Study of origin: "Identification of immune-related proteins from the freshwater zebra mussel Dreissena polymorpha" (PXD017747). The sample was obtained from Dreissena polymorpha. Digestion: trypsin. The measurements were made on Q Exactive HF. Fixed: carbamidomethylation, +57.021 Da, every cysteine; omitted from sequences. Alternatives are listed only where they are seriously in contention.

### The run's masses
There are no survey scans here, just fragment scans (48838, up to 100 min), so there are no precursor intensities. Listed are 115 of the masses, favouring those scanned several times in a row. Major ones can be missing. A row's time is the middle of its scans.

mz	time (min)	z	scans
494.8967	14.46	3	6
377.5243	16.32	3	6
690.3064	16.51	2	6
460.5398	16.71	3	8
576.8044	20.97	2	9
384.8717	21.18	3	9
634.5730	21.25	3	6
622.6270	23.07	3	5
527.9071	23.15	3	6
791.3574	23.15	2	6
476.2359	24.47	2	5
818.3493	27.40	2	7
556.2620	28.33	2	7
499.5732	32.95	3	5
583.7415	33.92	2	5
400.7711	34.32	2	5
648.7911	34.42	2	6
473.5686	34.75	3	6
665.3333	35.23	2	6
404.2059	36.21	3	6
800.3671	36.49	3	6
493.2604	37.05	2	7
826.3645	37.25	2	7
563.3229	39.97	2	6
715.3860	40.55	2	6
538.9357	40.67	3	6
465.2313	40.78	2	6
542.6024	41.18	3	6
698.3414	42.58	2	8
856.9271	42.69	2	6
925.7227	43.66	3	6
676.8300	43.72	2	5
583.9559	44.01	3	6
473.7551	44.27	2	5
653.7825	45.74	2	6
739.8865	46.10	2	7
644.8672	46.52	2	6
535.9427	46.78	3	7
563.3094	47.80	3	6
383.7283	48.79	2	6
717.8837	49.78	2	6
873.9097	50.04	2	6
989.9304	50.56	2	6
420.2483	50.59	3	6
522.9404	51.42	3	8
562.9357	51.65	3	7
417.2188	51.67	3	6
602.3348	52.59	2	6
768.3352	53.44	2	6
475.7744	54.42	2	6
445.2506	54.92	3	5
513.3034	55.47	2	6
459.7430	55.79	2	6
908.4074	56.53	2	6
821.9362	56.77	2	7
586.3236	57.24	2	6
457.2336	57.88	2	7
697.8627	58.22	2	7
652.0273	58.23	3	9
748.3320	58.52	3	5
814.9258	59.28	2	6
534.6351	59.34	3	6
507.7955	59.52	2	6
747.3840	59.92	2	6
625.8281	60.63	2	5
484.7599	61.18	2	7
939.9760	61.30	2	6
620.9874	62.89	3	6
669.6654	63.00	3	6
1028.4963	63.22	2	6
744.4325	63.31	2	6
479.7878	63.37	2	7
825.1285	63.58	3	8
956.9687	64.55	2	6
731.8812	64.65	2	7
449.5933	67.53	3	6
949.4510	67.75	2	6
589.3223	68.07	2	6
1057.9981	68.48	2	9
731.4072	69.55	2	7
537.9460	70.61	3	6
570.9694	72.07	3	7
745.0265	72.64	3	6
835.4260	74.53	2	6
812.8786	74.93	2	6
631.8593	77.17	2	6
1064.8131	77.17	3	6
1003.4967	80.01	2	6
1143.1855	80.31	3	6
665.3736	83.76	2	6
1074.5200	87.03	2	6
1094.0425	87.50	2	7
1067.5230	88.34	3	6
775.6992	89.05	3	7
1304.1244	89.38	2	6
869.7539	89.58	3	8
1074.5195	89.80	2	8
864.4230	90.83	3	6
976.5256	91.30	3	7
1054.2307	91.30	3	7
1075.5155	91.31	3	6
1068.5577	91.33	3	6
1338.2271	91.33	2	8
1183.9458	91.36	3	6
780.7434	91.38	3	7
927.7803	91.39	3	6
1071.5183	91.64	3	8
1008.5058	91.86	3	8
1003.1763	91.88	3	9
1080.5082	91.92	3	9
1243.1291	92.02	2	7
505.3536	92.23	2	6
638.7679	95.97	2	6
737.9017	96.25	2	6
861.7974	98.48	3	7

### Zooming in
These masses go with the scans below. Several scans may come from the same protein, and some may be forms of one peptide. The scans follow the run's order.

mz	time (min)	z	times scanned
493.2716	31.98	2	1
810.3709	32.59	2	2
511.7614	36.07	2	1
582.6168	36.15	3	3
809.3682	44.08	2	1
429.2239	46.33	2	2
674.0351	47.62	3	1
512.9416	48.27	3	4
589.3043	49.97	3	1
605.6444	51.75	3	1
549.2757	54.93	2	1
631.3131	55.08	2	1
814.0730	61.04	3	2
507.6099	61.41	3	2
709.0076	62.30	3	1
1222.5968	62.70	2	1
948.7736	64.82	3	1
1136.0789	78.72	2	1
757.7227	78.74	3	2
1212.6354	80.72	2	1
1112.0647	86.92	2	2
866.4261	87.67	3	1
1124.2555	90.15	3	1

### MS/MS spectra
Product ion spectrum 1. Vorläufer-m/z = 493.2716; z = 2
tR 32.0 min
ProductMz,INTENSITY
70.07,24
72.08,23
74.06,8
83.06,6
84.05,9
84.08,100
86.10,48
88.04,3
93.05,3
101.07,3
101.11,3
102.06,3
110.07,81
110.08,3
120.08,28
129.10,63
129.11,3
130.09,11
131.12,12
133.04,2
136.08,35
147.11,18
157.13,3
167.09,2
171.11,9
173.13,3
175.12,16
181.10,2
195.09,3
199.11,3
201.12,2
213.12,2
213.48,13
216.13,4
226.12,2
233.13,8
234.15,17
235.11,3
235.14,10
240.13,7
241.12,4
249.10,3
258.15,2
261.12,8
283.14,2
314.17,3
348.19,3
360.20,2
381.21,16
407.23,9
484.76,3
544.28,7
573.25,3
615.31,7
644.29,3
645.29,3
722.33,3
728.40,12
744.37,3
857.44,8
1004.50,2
Possible peptides:
  KELAYFSK | 99%
Protein: Phosphoglycerate kinase (DPMN_103136, A0A9D4H9A4)
Fragment assignments: 84.05 immonium E-H2O, 84.08 immonium K-NH3, 86.10 immonium L/I, 101.11 a1, 102.06 immonium E, 120.08 immonium F, 129.10 y1-H2O, 130.09 y1-NH3, 136.08 immonium Y, 147.11 y1, 213.12 b4-NH3++, 216.13 y2-H2O, 234.15 y2, 240.13 b2-H2O, 241.12 b2-NH3, 258.15 b2, 314.17 int ELA, 348.19 int LAY, 381.21 y3, 484.76 prec-NH3++, 544.28 y4, 615.31 y5, 728.40 y6, 857.44 y7

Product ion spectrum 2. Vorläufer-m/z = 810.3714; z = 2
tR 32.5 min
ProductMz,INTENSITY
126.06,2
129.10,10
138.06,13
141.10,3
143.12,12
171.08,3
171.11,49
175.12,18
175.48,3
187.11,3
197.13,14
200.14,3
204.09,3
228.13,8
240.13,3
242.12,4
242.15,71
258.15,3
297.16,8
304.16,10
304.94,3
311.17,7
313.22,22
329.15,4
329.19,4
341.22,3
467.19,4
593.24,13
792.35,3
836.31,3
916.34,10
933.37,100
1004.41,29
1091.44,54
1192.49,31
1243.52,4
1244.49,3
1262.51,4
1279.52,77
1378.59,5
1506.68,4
Possible peptides:
  IGAVSTSAPNECEER | 75%
Fragment assignments: 143.12 a2, 171.11 b2, 175.12 y1, 187.11 int VS, 228.13 int GAV, 240.13 int AVS-H2O, 242.15 b3, 258.15 int AVS, 304.16 y2, 313.22 a4, 341.22 b4, 467.19 y7++, 593.24 y4, 836.31 y6, 916.34 y7-NH3, 933.37 y7, 1004.41 y8, 1091.44 y9, 1192.49 y10, 1262.51 y11-NH3, 1279.52 y11, 1378.59 y12, 1506.68 y14

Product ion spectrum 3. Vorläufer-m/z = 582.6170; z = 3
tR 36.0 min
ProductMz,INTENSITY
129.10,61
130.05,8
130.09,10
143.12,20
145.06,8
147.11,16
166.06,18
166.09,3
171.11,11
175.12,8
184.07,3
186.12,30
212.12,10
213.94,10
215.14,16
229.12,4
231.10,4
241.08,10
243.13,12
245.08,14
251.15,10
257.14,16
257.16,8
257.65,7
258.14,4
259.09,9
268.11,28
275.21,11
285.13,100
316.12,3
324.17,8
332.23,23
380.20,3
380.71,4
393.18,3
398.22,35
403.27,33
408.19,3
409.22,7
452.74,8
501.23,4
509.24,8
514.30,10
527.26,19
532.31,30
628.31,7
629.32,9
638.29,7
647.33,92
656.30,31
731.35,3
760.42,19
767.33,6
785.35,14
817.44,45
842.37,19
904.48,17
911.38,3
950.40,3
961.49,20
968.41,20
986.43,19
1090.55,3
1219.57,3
Possible peptides:
  FHLEEEGSGLDEAGKK | 99%
Protein: Phosphoglycerate kinase (DPMN_103136, A0A9D4H9A4)
Fragment assignments: 129.10 y1-H2O, 130.09 y1-NH3, 143.12 int GL-CO, 145.06 int GS, 147.11 y1, 171.11 int GL, 186.12 int GK, 215.14 int LE-CO, 229.12 int LD, 231.10 int EE-CO, 241.08 int EE-H2O, 243.13 int LE, 245.08 int DE, 251.15 int HL, 257.14 a2, 257.16 int AGK, 257.65 y5-H2O++, 258.14 y5-NH3++, 259.09 int EE, 275.21 y2, 285.13 b2, 316.12 int EEG, 324.17 y6++, 332.23 y3, 380.71 y7++, 393.18 b6++, 398.22 b3, 403.27 y4, 409.22 y8++, 452.74 y9++, 514.30 y5-H2O, 527.26 b4, 532.31 y5, 628.31 a5, 629.32 y6-H2O, 638.29 b5-H2O, 647.33 y6, 656.30 b5, 731.35 y14++, 760.42 y7, 767.33 b6-H2O, 785.35 b6, 817.44 y8, 842.37 b7, 904.48 y9, 911.38 b8-H2O, 961.49 y10, 968.41 b9-H2O, 986.43 b9, 1090.55 y11, 1219.57 y12

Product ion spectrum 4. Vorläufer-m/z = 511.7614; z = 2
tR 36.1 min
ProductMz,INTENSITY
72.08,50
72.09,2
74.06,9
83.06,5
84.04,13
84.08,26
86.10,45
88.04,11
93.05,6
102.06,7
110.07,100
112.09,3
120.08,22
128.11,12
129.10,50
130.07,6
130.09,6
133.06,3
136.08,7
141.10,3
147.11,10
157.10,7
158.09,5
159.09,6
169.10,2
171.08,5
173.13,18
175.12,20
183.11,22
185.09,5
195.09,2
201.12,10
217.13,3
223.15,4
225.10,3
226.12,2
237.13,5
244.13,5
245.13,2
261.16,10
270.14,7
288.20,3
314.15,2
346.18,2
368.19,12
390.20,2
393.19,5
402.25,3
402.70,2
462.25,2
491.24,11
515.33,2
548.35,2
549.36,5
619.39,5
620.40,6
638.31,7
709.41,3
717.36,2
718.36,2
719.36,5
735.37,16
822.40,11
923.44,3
Possible peptides:
  VTSPFTENK | 99%
Protein: Uncharacterized protein (DPMN_105037, A0A9D4HGB3)
Fragment assignments: 72.08 immonium V, 74.06 immonium T, 84.04 immonium E-H2O, 84.08 immonium K-NH3, 102.06 immonium E, 120.08 immonium F, 129.10 y1-H2O, 130.09 y1-NH3, 147.11 y1, 173.13 a2, 183.11 b2-H2O, 201.12 b2, 244.13 y2-NH3, 261.16 y2, 270.14 b3-H2O, 368.19 y6++, 390.20 y3, 402.70 y7-H2O++, 491.24 y4, 638.31 y5, 735.37 y6, 822.40 y7, 923.44 y8

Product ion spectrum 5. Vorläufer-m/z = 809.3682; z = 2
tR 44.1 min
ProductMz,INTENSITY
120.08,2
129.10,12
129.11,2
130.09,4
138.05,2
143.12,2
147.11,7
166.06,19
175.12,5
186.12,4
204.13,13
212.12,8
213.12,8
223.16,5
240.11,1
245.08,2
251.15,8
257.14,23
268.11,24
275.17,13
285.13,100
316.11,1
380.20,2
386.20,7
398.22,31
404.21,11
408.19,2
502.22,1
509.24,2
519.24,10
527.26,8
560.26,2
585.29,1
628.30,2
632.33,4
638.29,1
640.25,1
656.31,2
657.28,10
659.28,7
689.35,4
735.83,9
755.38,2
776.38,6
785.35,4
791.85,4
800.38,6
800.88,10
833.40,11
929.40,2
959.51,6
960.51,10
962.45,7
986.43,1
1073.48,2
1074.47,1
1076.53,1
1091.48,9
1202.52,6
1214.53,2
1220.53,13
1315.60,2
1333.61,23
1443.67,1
Against scan 3, this peptide measures about 128.11 Da lighter. The peaks in common include that scan's b2, b3, b4, b5, b6, b9 and y1. Moved by the same mass: that scan's y6 to 519.24 (y5 here), y8 to 689.35 (y7 here), y9 to 776.38 (y8 here), y10 to 833.40 (y9 here), y11 to 962.45 (y10 here).
Possible peptides:
  FHLEEEGSGLDEAGK | 90%
Protein: Phosphoglycerate kinase (DPMN_103136, A0A9D4H9A4)
Fragment assignments: 120.08 immonium F, 129.10 y1-H2O, 130.09 y1-NH3, 147.11 y1, 186.12 y2-H2O, 204.13 y2, 223.16 int HL-CO, 245.08 int DE, 251.15 int HL, 257.14 a2, 275.17 y3, 285.13 b2, 316.11 int EEG, 380.20 b3-H2O, 386.20 y4-H2O, 398.22 b3, 404.21 y4, 502.22 y5-NH3, 519.24 y5, 527.26 b4, 628.30 a5, 632.33 y6, 638.29 b5-H2O, 656.31 b5, 689.35 y7, 735.83 y14++, 776.38 y8, 785.35 b6, 833.40 y9, 929.40 b8, 962.45 y10, 986.43 b9, 1073.48 y11-H2O, 1074.47 y11-NH3, 1091.48 y11, 1202.52 y12-H2O, 1214.53 b11, 1220.53 y12, 1315.60 y13-H2O, 1333.61 y13

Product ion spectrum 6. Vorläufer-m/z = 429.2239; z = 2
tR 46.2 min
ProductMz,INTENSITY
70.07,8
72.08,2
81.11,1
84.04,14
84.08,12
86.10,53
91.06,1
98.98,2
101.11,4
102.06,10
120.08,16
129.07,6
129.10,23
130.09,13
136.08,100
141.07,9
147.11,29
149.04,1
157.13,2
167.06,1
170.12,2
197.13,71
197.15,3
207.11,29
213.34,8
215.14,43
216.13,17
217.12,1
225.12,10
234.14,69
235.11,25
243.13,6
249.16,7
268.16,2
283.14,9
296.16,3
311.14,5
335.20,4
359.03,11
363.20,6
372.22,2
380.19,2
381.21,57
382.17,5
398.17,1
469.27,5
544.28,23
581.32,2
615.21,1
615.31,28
Relative to scan 1, this peptide measures about 128.10 Da lighter. Shared peaks include that scan's y1, y2, y3, y4 and y5.
Possible peptides:
  ELAYFSK | 98%
Protein: Phosphoglycerate kinase (DPMN_103136, A0A9D4H9A4)
Fragment assignments: 84.04 immonium E-H2O, 84.08 immonium K-NH3, 86.10 immonium L/I, 101.11 immonium K, 102.06 a1, 120.08 immonium F, 129.10 y1-H2O, 130.09 y1-NH3, 136.08 immonium Y, 147.11 y1, 207.11 int AY-CO, 215.14 a2, 216.13 y2-H2O, 217.12 y2-NH3, 225.12 b2-H2O, 234.14 y2, 235.11 int AY, 243.13 b2, 283.14 int YF-CO, 296.16 b3-H2O, 311.14 int YF, 363.20 y3-H2O, 381.21 y3, 382.17 int AYF, 398.17 int YFS, 544.28 y4, 615.31 y5

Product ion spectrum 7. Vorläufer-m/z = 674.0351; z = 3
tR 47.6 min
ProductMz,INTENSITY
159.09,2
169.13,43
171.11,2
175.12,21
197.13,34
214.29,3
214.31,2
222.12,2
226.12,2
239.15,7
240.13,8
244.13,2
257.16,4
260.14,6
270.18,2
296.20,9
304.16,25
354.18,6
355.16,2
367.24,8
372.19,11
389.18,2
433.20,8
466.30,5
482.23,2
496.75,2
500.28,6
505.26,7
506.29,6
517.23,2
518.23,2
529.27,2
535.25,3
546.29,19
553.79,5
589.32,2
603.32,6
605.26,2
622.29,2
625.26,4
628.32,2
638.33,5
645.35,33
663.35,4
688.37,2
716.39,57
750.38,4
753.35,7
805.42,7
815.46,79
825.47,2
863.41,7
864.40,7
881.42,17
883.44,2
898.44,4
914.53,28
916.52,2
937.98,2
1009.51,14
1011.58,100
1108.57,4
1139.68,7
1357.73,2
Possible peptides:
  KQDKYSMKPVVAVLEER | 99%
Protein: Phosphoglycerate kinase (DPMN_103136, A0A9D4H9A4)
Fragment assignments: 169.13 int PV-CO, 171.11 int VA, 175.12 y1, 197.13 int PV, 239.15 b2-H2O, 240.13 b2-NH3, 244.13 int DK, 257.16 b2, 260.14 int MK, 270.18 int VVA, 296.20 int PVV, 304.16 y2, 354.18 b3-H2O, 355.16 b3-NH3, 367.24 int PVVA, 372.19 b3, 433.20 y3, 466.30 int PVVAV, 496.75 b8-NH3++, 500.28 b4, 505.26 b8++, 506.29 y9++, 529.27 y4-NH3, 535.25 int QDKY, 546.29 y4, 553.79 b9++, 603.32 b10++, 645.35 y5, 663.35 b5, 688.37 b12++, 716.39 y6, 750.38 b6, 815.46 y7, 863.41 b7-H2O, 864.40 b7-NH3, 881.42 b7, 914.53 y8, 937.98 y16-NH3++, 1009.51 b8, 1011.58 y9, 1139.68 y10

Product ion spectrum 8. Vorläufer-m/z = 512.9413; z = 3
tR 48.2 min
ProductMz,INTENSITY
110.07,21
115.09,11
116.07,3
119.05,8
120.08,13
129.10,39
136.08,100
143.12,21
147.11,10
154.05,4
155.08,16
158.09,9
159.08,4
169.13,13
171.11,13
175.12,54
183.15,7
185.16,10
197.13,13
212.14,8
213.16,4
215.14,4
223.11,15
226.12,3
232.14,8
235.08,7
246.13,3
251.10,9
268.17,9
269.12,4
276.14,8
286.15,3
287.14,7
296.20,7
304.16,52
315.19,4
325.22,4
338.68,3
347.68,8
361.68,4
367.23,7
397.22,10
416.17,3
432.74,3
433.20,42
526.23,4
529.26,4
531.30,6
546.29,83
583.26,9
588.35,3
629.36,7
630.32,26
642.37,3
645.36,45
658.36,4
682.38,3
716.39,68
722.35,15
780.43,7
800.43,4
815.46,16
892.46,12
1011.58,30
Compared with scan 7, the neutral mass is about 483.28 Da lighter. Shared peaks include scan 7's y1, y2, y3, y4, y5, y6, y7 and y9. Moved by the same mass, divided by the ion's charge: scan 7's b8 to 526.23 (b4 here), b10++ to 361.68 (b6++ here).
Possible peptides:
  YSM[Oxidation]KPVVAVLEER | 99%
Protein: Phosphoglycerate kinase (DPMN_103136, A0A9D4H9A4)
Fragment assignments: 136.08 immonium Y, 143.12 int VA-CO, 158.09 y1-NH3, 169.13 int PV-CO, 171.11 int VA, 175.12 y1, 185.16 int VL-CO, 197.13 int PV, 213.16 int VL, 223.11 a2, 235.08 int SM[Oxidation], 251.10 b2, 276.14 int M[Oxidation]K, 286.15 y2-H2O, 287.14 y2-NH3, 296.20 int PVV, 304.16 y2, 325.22 int KPV, 361.68 b6++, 367.23 int PVVA, 416.17 y3-NH3, 433.20 y3, 526.23 b4, 529.26 y4-NH3, 546.29 y4, 645.36 y5, 658.36 b6-CH4SO, 716.39 y6, 722.35 b6, 815.46 y7, 892.46 b8, 1011.58 y9

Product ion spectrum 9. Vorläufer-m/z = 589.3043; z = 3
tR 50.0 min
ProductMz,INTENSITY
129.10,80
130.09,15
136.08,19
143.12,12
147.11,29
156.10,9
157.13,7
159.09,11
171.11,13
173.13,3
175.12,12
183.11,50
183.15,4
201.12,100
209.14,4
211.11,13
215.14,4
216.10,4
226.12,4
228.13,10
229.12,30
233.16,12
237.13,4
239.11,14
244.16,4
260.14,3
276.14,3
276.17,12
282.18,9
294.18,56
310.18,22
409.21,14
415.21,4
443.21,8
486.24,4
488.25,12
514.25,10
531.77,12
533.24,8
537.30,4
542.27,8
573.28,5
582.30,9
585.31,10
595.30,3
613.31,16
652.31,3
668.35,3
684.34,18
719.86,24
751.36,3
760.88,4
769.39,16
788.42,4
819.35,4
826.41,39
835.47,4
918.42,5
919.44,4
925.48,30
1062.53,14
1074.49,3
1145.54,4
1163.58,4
Possible peptides:
  EVVAGFTHVGTMKDFK | 99%
Protein: Uncharacterized protein (DPMN_105037, A0A9D4HGB3)
Fragment assignments: 129.10 y1-H2O, 130.09 y1-NH3, 143.12 int VA-CO, 147.11 y1, 171.11 int VA, 201.12 a2, 209.14 int HV-CO, 211.11 b2-H2O, 228.13 int VAG, 229.12 b2, 237.13 int HV, 239.11 int TH, 260.14 int MK, 276.14 int AGF, 294.18 y2, 310.18 b3-H2O, 409.21 y3, 443.21 int GFTH, 531.77 y9++, 537.30 y4, 582.30 y10++, 668.35 y5, 684.34 y12++, 719.86 y13++, 760.88 y14-NH3++, 769.39 y6, 826.41 y7, 925.48 y8, 1062.53 y9, 1163.58 y10

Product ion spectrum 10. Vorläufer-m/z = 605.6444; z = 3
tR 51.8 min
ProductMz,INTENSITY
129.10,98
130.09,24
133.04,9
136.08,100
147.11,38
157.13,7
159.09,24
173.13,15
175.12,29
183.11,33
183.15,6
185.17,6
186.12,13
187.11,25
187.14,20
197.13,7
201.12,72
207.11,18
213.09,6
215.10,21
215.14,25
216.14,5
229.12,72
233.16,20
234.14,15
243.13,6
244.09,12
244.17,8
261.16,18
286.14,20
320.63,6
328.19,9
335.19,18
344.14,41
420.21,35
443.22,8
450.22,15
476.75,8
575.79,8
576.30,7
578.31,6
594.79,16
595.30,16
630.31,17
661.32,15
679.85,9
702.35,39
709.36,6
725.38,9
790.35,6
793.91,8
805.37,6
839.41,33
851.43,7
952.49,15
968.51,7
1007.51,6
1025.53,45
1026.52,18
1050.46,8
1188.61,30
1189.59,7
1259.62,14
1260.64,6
Possible peptides: unidentified

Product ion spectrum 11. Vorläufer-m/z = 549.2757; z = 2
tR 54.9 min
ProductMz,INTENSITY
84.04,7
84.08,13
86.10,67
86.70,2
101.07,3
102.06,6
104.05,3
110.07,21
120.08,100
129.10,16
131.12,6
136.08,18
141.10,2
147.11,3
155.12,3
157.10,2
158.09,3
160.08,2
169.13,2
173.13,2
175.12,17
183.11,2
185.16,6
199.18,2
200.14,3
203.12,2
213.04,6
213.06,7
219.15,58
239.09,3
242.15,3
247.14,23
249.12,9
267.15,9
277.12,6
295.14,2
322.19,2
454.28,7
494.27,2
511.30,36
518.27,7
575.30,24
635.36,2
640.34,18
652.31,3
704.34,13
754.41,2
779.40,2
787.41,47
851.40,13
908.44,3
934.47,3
Possible peptides:
  VFFEGPVM[Oxidation]R | 99%
Protein: Fumarylacetoacetase (DPMN_162690, A0A9D4EVE2)
Fragment assignments: 84.04 immonium E-H2O, 102.06 immonium E, 104.05 immonium M, 120.08 immonium F, 158.09 y1-NH3, 175.12 y1, 219.15 a2, 247.14 b2, 249.12 int FE-CO, 267.15 int FF-CO, 277.12 int FE, 295.14 int FF, 454.28 y4-CH4SO, 511.30 y5-CH4SO, 518.27 y4, 575.30 y5, 640.34 y6-CH4SO, 704.34 y6, 787.41 y7-CH4SO, 851.40 y7, 934.47 y8-CH4SO

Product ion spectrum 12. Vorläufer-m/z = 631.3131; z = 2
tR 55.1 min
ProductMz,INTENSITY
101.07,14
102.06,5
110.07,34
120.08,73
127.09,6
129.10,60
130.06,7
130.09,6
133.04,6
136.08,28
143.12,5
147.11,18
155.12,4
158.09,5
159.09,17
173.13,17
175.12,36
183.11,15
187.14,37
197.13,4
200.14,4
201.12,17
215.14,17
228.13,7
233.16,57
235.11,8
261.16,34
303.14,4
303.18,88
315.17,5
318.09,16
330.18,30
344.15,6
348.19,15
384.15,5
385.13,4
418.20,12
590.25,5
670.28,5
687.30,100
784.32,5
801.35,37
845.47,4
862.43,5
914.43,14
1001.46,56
Possible peptides:
  IFSLNPGDDQR | 99%
Protein: Uncharacterized protein (DPMN_005101, A0A9D4MPN3)
Fragment assignments: 101.07 immonium Q, 120.08 immonium F, 158.09 y1-NH3, 173.13 int SL-CO, 175.12 y1, 183.11 int SL-H2O, 200.14 int LN-CO, 201.12 int SL, 228.13 int LN, 233.16 a2, 235.11 int FS, 261.16 b2, 303.18 y2, 315.17 int SLN, 330.18 b3-H2O, 344.15 y6++, 348.19 b3, 384.15 int NPGD, 385.13 int PGDD, 418.20 y3, 590.25 y5, 670.28 y6-NH3, 687.30 y6, 784.32 y7-NH3, 801.35 y7, 914.43 y8, 1001.46 y9

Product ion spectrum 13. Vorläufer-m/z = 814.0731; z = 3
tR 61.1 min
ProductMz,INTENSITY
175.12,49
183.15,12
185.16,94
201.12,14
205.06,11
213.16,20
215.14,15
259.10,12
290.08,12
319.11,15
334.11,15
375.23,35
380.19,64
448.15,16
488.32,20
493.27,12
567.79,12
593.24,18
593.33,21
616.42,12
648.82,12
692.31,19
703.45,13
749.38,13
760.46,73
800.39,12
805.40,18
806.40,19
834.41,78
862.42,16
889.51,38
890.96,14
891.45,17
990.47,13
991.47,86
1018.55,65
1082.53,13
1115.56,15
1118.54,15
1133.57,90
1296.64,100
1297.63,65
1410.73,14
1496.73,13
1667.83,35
Possible peptides:
  VLNGM[Oxidation]EIGNSLYDEEGSKIVTR | 99%
Protein: Phosphoglycerate kinase (DPMN_103136, A0A9D4H9A4)
Fragment assignments: 175.12 y1, 185.16 a2, 201.12 int SL, 205.06 int GM[Oxidation], 213.16 b2, 259.10 int GNS, 319.11 int NGM[Oxidation], 334.11 int GM[Oxidation]E, 375.23 y3, 448.15 int NGM[Oxidation]E, 488.32 y4, 616.42 y5, 648.82 y11++, 703.45 y6, 760.46 y7, 834.41 y15++, 889.51 y8, 890.96 y16++, 891.45 y16++ iso1, 1018.55 y9, 1115.56 y10-H2O, 1133.57 y10, 1296.64 y11, 1496.73 y13, 1667.83 y15

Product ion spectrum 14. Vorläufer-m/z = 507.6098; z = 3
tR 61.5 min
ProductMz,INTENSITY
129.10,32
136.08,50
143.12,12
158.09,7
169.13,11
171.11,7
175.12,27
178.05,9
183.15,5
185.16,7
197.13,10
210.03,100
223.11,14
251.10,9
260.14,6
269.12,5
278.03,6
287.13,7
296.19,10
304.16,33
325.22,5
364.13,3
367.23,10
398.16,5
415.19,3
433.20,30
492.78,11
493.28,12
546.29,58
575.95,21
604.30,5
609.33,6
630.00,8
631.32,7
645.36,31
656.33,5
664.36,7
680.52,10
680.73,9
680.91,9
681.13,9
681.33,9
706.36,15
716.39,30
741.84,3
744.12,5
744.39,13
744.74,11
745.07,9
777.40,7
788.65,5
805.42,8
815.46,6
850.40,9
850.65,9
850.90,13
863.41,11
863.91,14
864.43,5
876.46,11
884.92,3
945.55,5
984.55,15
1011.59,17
Against scan 8, the neutral mass is about 15.99 Da lighter. Recurring here: scan 8's y1, y2, y3, y4, y5, y6, y7 and y9. Shifted by that mass: scan 8's b6 to 706.36, b8 to 876.46.
Possible peptides:
  YSMKPVVAVLEER | 99%
Protein: Phosphoglycerate kinase (DPMN_103136, A0A9D4H9A4)
Fragment assignments: 136.08 immonium Y, 143.12 int VA-CO, 158.09 y1-NH3, 169.13 int PV-CO, 171.11 int VA, 175.12 y1, 197.13 int PV, 223.11 a2, 251.10 b2, 260.14 int MK, 287.13 y2-NH3, 296.19 int PVV, 304.16 y2, 325.22 int KPV, 364.13 b3-H2O, 367.23 int PVVA, 415.19 y3-H2O, 433.20 y3, 546.29 y4, 645.36 y5, 706.36 b6, 716.39 y6, 805.42 b7, 815.46 y7, 876.46 b8, 1011.59 y9

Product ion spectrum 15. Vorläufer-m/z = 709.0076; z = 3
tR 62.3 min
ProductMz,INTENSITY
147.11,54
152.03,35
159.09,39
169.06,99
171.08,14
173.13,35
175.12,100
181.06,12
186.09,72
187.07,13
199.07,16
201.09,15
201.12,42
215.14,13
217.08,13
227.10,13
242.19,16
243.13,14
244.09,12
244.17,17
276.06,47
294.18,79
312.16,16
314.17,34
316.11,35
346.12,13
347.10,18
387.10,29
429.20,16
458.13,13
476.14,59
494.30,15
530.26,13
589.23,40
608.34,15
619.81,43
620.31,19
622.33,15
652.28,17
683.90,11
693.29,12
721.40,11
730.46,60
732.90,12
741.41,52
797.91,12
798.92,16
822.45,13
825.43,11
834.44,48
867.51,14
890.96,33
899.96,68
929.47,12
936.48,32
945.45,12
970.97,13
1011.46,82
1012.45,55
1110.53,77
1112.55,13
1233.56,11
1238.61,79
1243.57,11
Possible peptides:
  GQCDAELIKVCNENSLFK | 99%
Protein: Clathrin heavy chain (DPMN_010657, A0A9D4N2J7)
Fragment assignments: 147.11 y1, 169.06 b2-NH3, 186.09 b2, 294.18 y2, 314.17 int AEL, 316.11 int DAE, 346.12 b3, 347.10 int CDA, 429.20 int DAEL, 476.14 int CDAE, 494.30 y4, 608.34 y5, 619.81 y10++, 732.90 y12++, 1011.46 y8, 1110.53 y9, 1238.61 y10

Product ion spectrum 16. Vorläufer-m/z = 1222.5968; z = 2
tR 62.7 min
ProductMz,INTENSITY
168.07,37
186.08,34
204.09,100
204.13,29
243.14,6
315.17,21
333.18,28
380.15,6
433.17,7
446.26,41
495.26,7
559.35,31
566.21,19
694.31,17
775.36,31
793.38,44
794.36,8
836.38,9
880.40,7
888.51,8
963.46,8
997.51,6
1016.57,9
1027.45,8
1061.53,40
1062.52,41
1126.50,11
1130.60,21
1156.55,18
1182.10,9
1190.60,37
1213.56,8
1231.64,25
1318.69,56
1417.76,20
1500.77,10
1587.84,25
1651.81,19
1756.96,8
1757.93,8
Possible peptides:
  YGTEDKVSM[Oxidation]VSTGGGASLELLEGK | 99%
Protein: Phosphoglycerate kinase (DPMN_103136, A0A9D4H9A4)
Fragment assignments: 204.13 y2, 243.14 int LE, 315.17 y3-H2O, 333.18 y3, 433.17 b4-H2O, 446.26 y4, 559.35 y5, 566.21 b5, 694.31 b6, 775.36 b7-H2O, 793.38 b7, 880.40 b8, 888.51 y8, 997.51 y20++, 1016.57 y10, 1027.45 b9, 1062.52 b10-CH4SO, 1126.50 b10, 1130.60 y12, 1190.60 prec-CH4SO++, 1213.56 b11, 1231.64 y13, 1318.69 y14, 1417.76 y15, 1651.81 y17

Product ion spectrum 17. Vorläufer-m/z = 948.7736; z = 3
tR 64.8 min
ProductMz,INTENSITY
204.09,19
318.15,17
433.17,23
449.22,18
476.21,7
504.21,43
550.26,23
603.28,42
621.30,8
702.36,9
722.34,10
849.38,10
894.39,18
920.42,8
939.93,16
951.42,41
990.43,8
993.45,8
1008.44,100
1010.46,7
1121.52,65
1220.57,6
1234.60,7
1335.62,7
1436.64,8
Possible peptides:
  AVM[Oxidation]DAVVM[Oxidation]ATENGSTTIIGGGDTATCAAK | 99%
Protein: Phosphoglycerate kinase (DPMN_103136, A0A9D4H9A4)
Fragment assignments: 318.15 b3, 433.17 b4, 449.22 y4, 476.21 y10++, 504.21 b5, 550.26 y5, 603.28 b6, 621.30 y6, 702.36 b7, 722.34 y7, 849.38 b8, 894.39 y9, 920.42 b9, 951.42 y10, 990.43 y11-H2O, 1008.44 y11, 1121.52 y12, 1234.60 y13

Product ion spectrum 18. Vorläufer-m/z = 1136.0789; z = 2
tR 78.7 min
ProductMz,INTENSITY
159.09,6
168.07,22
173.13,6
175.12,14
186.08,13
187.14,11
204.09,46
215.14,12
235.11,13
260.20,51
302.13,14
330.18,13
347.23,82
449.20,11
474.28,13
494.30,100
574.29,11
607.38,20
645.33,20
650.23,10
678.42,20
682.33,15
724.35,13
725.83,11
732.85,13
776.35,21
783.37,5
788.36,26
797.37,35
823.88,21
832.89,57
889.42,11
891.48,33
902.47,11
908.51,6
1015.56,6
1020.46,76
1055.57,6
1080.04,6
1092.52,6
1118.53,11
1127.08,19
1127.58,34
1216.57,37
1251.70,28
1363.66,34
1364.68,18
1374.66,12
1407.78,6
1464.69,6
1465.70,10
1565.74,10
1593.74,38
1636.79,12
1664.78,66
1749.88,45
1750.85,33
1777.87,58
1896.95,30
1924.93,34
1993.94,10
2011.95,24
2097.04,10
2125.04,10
Possible peptides:
  ITCDCITRPVFTEAIFSLK | 99%
Protein: Uncharacterized protein (DPMN_105037, A0A9D4HGB3)
Fragment assignments: 187.14 a2, 215.14 b2, 235.11 int FS, 260.20 y2, 302.13 int TEA, 347.23 y3, 449.20 int FTEA, 494.30 y4, 574.29 int PVFTE, 607.38 y5, 645.33 int PVFTEA, 650.23 b5, 678.42 y6, 682.33 b11++, 732.85 b12++, 788.36 b13-H2O++, 797.37 b13++, 823.88 b14-H2O++, 832.89 b14++, 891.48 y15++, 908.51 y8, 1020.46 b8, 1055.57 y9, 1127.08 prec-H2O++, 1127.58 prec-H2O++ iso1, 1216.57 b10, 1251.70 y11, 1363.66 b11, 1407.78 y12, 1464.69 b12, 1465.70 b12 iso1, 1565.74 a13, 1593.74 b13, 1636.79 a14, 1664.78 b14, 1777.87 b15, 1924.93 b16, 1993.94 b17-H2O, 2011.95 b17, 2097.04 a18, 2125.04 b18

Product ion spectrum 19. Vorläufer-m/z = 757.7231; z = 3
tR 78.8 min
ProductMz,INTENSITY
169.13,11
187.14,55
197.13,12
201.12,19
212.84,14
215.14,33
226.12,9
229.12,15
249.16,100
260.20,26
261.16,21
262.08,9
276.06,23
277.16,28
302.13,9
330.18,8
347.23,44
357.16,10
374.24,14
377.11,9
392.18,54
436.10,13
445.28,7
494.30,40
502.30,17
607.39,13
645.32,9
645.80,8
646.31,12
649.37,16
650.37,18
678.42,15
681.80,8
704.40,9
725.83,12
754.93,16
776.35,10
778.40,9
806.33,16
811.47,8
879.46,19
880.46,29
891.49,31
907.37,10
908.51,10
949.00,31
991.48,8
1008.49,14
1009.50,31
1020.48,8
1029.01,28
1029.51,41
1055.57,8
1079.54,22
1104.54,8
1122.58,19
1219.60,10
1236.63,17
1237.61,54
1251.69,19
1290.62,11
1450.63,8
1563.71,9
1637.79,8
The same neutral mass as scan 18, in a different charge state and at about the same time. Shared peaks include that scan's y3, y4, y5, y6, y8, y9, y11 and y15++.
Possible peptides:
  ITCDCITRPVFTEAIFSLK | 99%
Protein: Uncharacterized protein (DPMN_105037, A0A9D4HGB3)
Fragment assignments: 187.14 a2, 197.13 b2-H2O, 215.14 b2, 260.20 y2, 302.13 int TEA, 347.23 y3, 357.16 b3-H2O, 377.11 int TCD, 436.10 int CDC, 494.30 y4, 607.39 y5, 645.32 int PVFTEA, 678.42 y6, 704.40 y12++, 754.93 y13++, 811.47 y14++, 891.49 y15++, 908.51 y8, 949.00 y16++, 1029.01 y17++, 1029.51 y17++ iso1, 1055.57 y9, 1079.54 y18++, 1251.69 y11

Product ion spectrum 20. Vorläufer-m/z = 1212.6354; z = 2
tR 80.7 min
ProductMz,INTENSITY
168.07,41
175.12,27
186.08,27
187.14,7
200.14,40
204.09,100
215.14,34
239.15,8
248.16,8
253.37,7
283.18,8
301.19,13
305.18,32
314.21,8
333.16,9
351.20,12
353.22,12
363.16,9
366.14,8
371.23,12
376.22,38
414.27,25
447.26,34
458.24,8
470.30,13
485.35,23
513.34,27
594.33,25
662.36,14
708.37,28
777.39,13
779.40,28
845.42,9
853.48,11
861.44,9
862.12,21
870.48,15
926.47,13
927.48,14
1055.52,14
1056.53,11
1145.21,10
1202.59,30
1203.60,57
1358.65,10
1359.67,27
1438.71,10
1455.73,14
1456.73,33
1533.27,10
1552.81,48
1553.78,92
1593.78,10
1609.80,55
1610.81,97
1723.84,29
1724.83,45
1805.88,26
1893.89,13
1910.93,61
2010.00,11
Possible peptides:
  AKTIVWNGPPGVFEFANFAAGTK at M+2 | 95%
Protein: Phosphoglycerate kinase (DPMN_103136, A0A9D4H9A4)
Fragment assignments: 200.14 b2, 248.16 y2, 283.18 b3-H2O, 301.19 b3, 305.18 y3, 314.21 int TIV, 333.16 int FAN, 351.20 int PPGV, 376.22 y4, 414.27 b4, 447.26 y5, 513.34 b5, 594.33 y6, 708.37 y7, 779.40 y8, 870.48 b8, 926.47 y9, 927.48 y9 iso1, 1055.52 y10, 1202.59 y11, 1203.60 y11 iso1, 1438.71 y14-NH3, 1455.73 y14, 1456.73 y14 iso1, 1609.80 y16, 1610.81 y16 iso1, 1723.84 y17, 1724.83 y17 iso1

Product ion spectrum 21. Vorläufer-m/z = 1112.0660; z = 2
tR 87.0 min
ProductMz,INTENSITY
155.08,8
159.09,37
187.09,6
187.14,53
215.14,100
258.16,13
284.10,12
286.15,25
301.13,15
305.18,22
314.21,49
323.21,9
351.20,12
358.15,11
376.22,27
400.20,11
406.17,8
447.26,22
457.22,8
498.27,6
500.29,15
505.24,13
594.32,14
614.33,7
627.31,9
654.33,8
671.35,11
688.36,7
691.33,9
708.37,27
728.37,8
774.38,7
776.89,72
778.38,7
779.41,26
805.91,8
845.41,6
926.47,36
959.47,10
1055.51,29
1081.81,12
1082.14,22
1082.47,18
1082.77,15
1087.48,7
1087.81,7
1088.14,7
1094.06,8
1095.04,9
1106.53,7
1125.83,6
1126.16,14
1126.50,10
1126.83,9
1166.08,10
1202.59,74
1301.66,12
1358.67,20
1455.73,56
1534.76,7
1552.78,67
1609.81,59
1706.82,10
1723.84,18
Possible peptides:
  TIVWNGPPGVFEFANFAAGTK | 99%
Protein: Phosphoglycerate kinase (DPMN_103136, A0A9D4H9A4)
Fragment assignments: 155.08 int GP, 159.09 immonium W, 187.14 a2, 215.14 b2, 258.16 int VW-CO, 286.15 int VW, 301.13 int WN, 305.18 y3, 314.21 b3, 351.20 int PPGV, 358.15 int WNG, 376.22 y4, 400.20 int VWN, 447.26 y5, 457.22 int VWNG, 498.27 int PPGVF, 500.29 b4, 594.32 y6, 614.33 b5, 627.31 int PPGVFE, 654.33 b6-NH3, 671.35 b6, 708.37 y7, 728.37 y14++, 776.89 y15++, 779.41 y8, 926.47 y9, 1055.51 y10, 1202.59 y11, 1301.66 y12, 1358.67 y13, 1455.73 y14, 1534.76 y15-H2O, 1552.78 y15, 1609.81 y16, 1706.82 y17-NH3, 1723.84 y17

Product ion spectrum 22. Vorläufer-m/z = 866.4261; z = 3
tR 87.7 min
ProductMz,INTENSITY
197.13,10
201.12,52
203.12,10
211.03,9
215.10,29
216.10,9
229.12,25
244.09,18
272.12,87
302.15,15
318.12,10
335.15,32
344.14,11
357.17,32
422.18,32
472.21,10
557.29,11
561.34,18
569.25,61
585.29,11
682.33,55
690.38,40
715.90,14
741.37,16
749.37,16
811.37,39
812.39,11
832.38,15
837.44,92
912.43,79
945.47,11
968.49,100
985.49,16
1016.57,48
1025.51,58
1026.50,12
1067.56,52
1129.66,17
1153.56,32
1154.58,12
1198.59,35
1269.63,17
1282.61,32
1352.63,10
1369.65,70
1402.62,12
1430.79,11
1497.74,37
Possible peptides:
  GVDLDQLLDMKSEQLTELFSCR | 99%
Protein: 40S ribosomal protein S15 (DPMN_107047, A0A9D4QKN1)
Fragment assignments: 201.12 int DL-CO, 215.10 int VD, 216.10 int DQ-CO, 229.12 int DL, 244.09 int DQ, 272.12 b3, 318.12 y2-NH3, 335.15 y2, 344.14 int DLD, 357.17 int LDQ, 422.18 y3, 472.21 int DLDQ, 569.25 y4, 682.33 y5, 741.37 b7, 749.37 y12++, 811.37 y6, 837.44 b8-NH3, 912.43 y7, 985.49 y16++, 1025.51 y8, 1153.56 y9, 1154.58 y19-H2O++, 1282.61 y10, 1352.63 y11-NH3, 1369.65 y11, 1497.74 y12

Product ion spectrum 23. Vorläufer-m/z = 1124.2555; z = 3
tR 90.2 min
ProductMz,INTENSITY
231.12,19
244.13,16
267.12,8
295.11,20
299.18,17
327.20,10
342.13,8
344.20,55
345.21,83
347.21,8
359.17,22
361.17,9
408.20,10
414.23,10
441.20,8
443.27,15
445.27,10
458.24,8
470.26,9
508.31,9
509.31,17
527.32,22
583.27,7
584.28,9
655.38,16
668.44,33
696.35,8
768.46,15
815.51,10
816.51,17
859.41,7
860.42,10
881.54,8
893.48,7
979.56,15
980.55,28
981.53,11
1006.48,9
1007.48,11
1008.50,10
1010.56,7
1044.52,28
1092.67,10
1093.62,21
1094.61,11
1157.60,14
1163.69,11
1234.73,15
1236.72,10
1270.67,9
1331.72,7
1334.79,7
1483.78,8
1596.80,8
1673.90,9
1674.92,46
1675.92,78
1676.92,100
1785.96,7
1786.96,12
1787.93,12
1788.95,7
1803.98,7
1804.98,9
Possible peptides:
  VADKIQLIENMLDKVNEM[Oxidation]IIGGGM[Oxidation]AFTFLK | 85%
Protein: Phosphoglycerate kinase (DPMN_103136, A0A9D4H9A4)
Fragment assignments: 414.23 b4, 508.31 y4, 509.31 b5-H2O, 527.32 b5, 655.38 b6, 768.46 b7, 881.54 b8, 1044.52 y10, 1157.60 y11, 1483.78 b13, 1596.80 y15-CH4SO

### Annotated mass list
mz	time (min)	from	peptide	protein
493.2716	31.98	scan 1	KELAYFSK	Phosphoglycerate kinase (A0A9D4H9A4)
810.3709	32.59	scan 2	IGAVSTSAPNECEER (uncertain)	-
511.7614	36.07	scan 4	VTSPFTENK	Uncharacterized protein (A0A9D4HGB3)
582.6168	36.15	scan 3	FHLEEEGSGLDEAGKK	Phosphoglycerate kinase (A0A9D4H9A4)
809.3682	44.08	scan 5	FHLEEEGSGLDEAGK	Phosphoglycerate kinase (A0A9D4H9A4)
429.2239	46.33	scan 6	ELAYFSK	Phosphoglycerate kinase (A0A9D4H9A4)
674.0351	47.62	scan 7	KQDKYSMKPVVAVLEER	Phosphoglycerate kinase (A0A9D4H9A4)
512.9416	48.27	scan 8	YSM[Oxidation]KPVVAVLEER	Phosphoglycerate kinase (A0A9D4H9A4)
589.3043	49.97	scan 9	EVVAGFTHVGTMKDFK	Uncharacterized protein (A0A9D4HGB3)
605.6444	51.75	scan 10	unknown	-
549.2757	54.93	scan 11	VFFEGPVM[Oxidation]R	Fumarylacetoacetase (A0A9D4EVE2)
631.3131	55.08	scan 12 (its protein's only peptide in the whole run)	IFSLNPGDDQR	Uncharacterized protein (A0A9D4MPN3) (rests on one peptide)
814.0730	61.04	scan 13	VLNGM[Oxidation]EIGNSLYDEEGSKIVTR	Phosphoglycerate kinase (A0A9D4H9A4)
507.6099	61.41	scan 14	YSMKPVVAVLEER	Phosphoglycerate kinase (A0A9D4H9A4)
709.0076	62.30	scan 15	GQCDAELIKVCNENSLFK	Clathrin heavy chain (A0A9D4N2J7)
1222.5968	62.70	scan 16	YGTEDKVSM[Oxidation]VSTGGGASLELLEGK	Phosphoglycerate kinase (A0A9D4H9A4)
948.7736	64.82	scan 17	AVM[Oxidation]DAVVM[Oxidation]ATENGSTTIIGGGDTATCAAK	Phosphoglycerate kinase (A0A9D4H9A4)
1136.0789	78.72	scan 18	ITCDCITRPVFTEAIFSLK	Uncharacterized protein (A0A9D4HGB3)
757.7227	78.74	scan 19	ITCDCITRPVFTEAIFSLK	Uncharacterized protein (A0A9D4HGB3)
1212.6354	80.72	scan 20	AKTIVWNGPPGVFEFANFAAGTK at M+2	Phosphoglycerate kinase (A0A9D4H9A4)
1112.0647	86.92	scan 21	TIVWNGPPGVFEFANFAAGTK	Phosphoglycerate kinase (A0A9D4H9A4)
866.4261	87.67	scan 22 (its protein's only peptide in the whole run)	GVDLDQLLDMKSEQLTELFSCR	40S ribosomal protein S15 (A0A9D4QKN1) (rests on one peptide)
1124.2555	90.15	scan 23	VADKIQLIENMLDKVNEM[Oxidation]IIGGGM[Oxidation]AFTFLK	Phosphoglycerate kinase (A0A9D4H9A4)

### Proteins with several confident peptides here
- Scans 1, 3, 5, 6, 7, 8, 13, 14, 16, 17, 20, 21 and 23: 12 peptides of Phosphoglycerate kinase (DPMN_103136, A0A9D4H9A4). These scans cover residues 70-86, 122-137, 190-197, 215-266 and 329-404 of its 415 residues.
- Scans 4, 9, 18 and 19: 3 peptides of Uncharacterized protein (DPMN_105037, A0A9D4HGB3). These scans cover residues 791-815 and 820-838 of its 857 residues.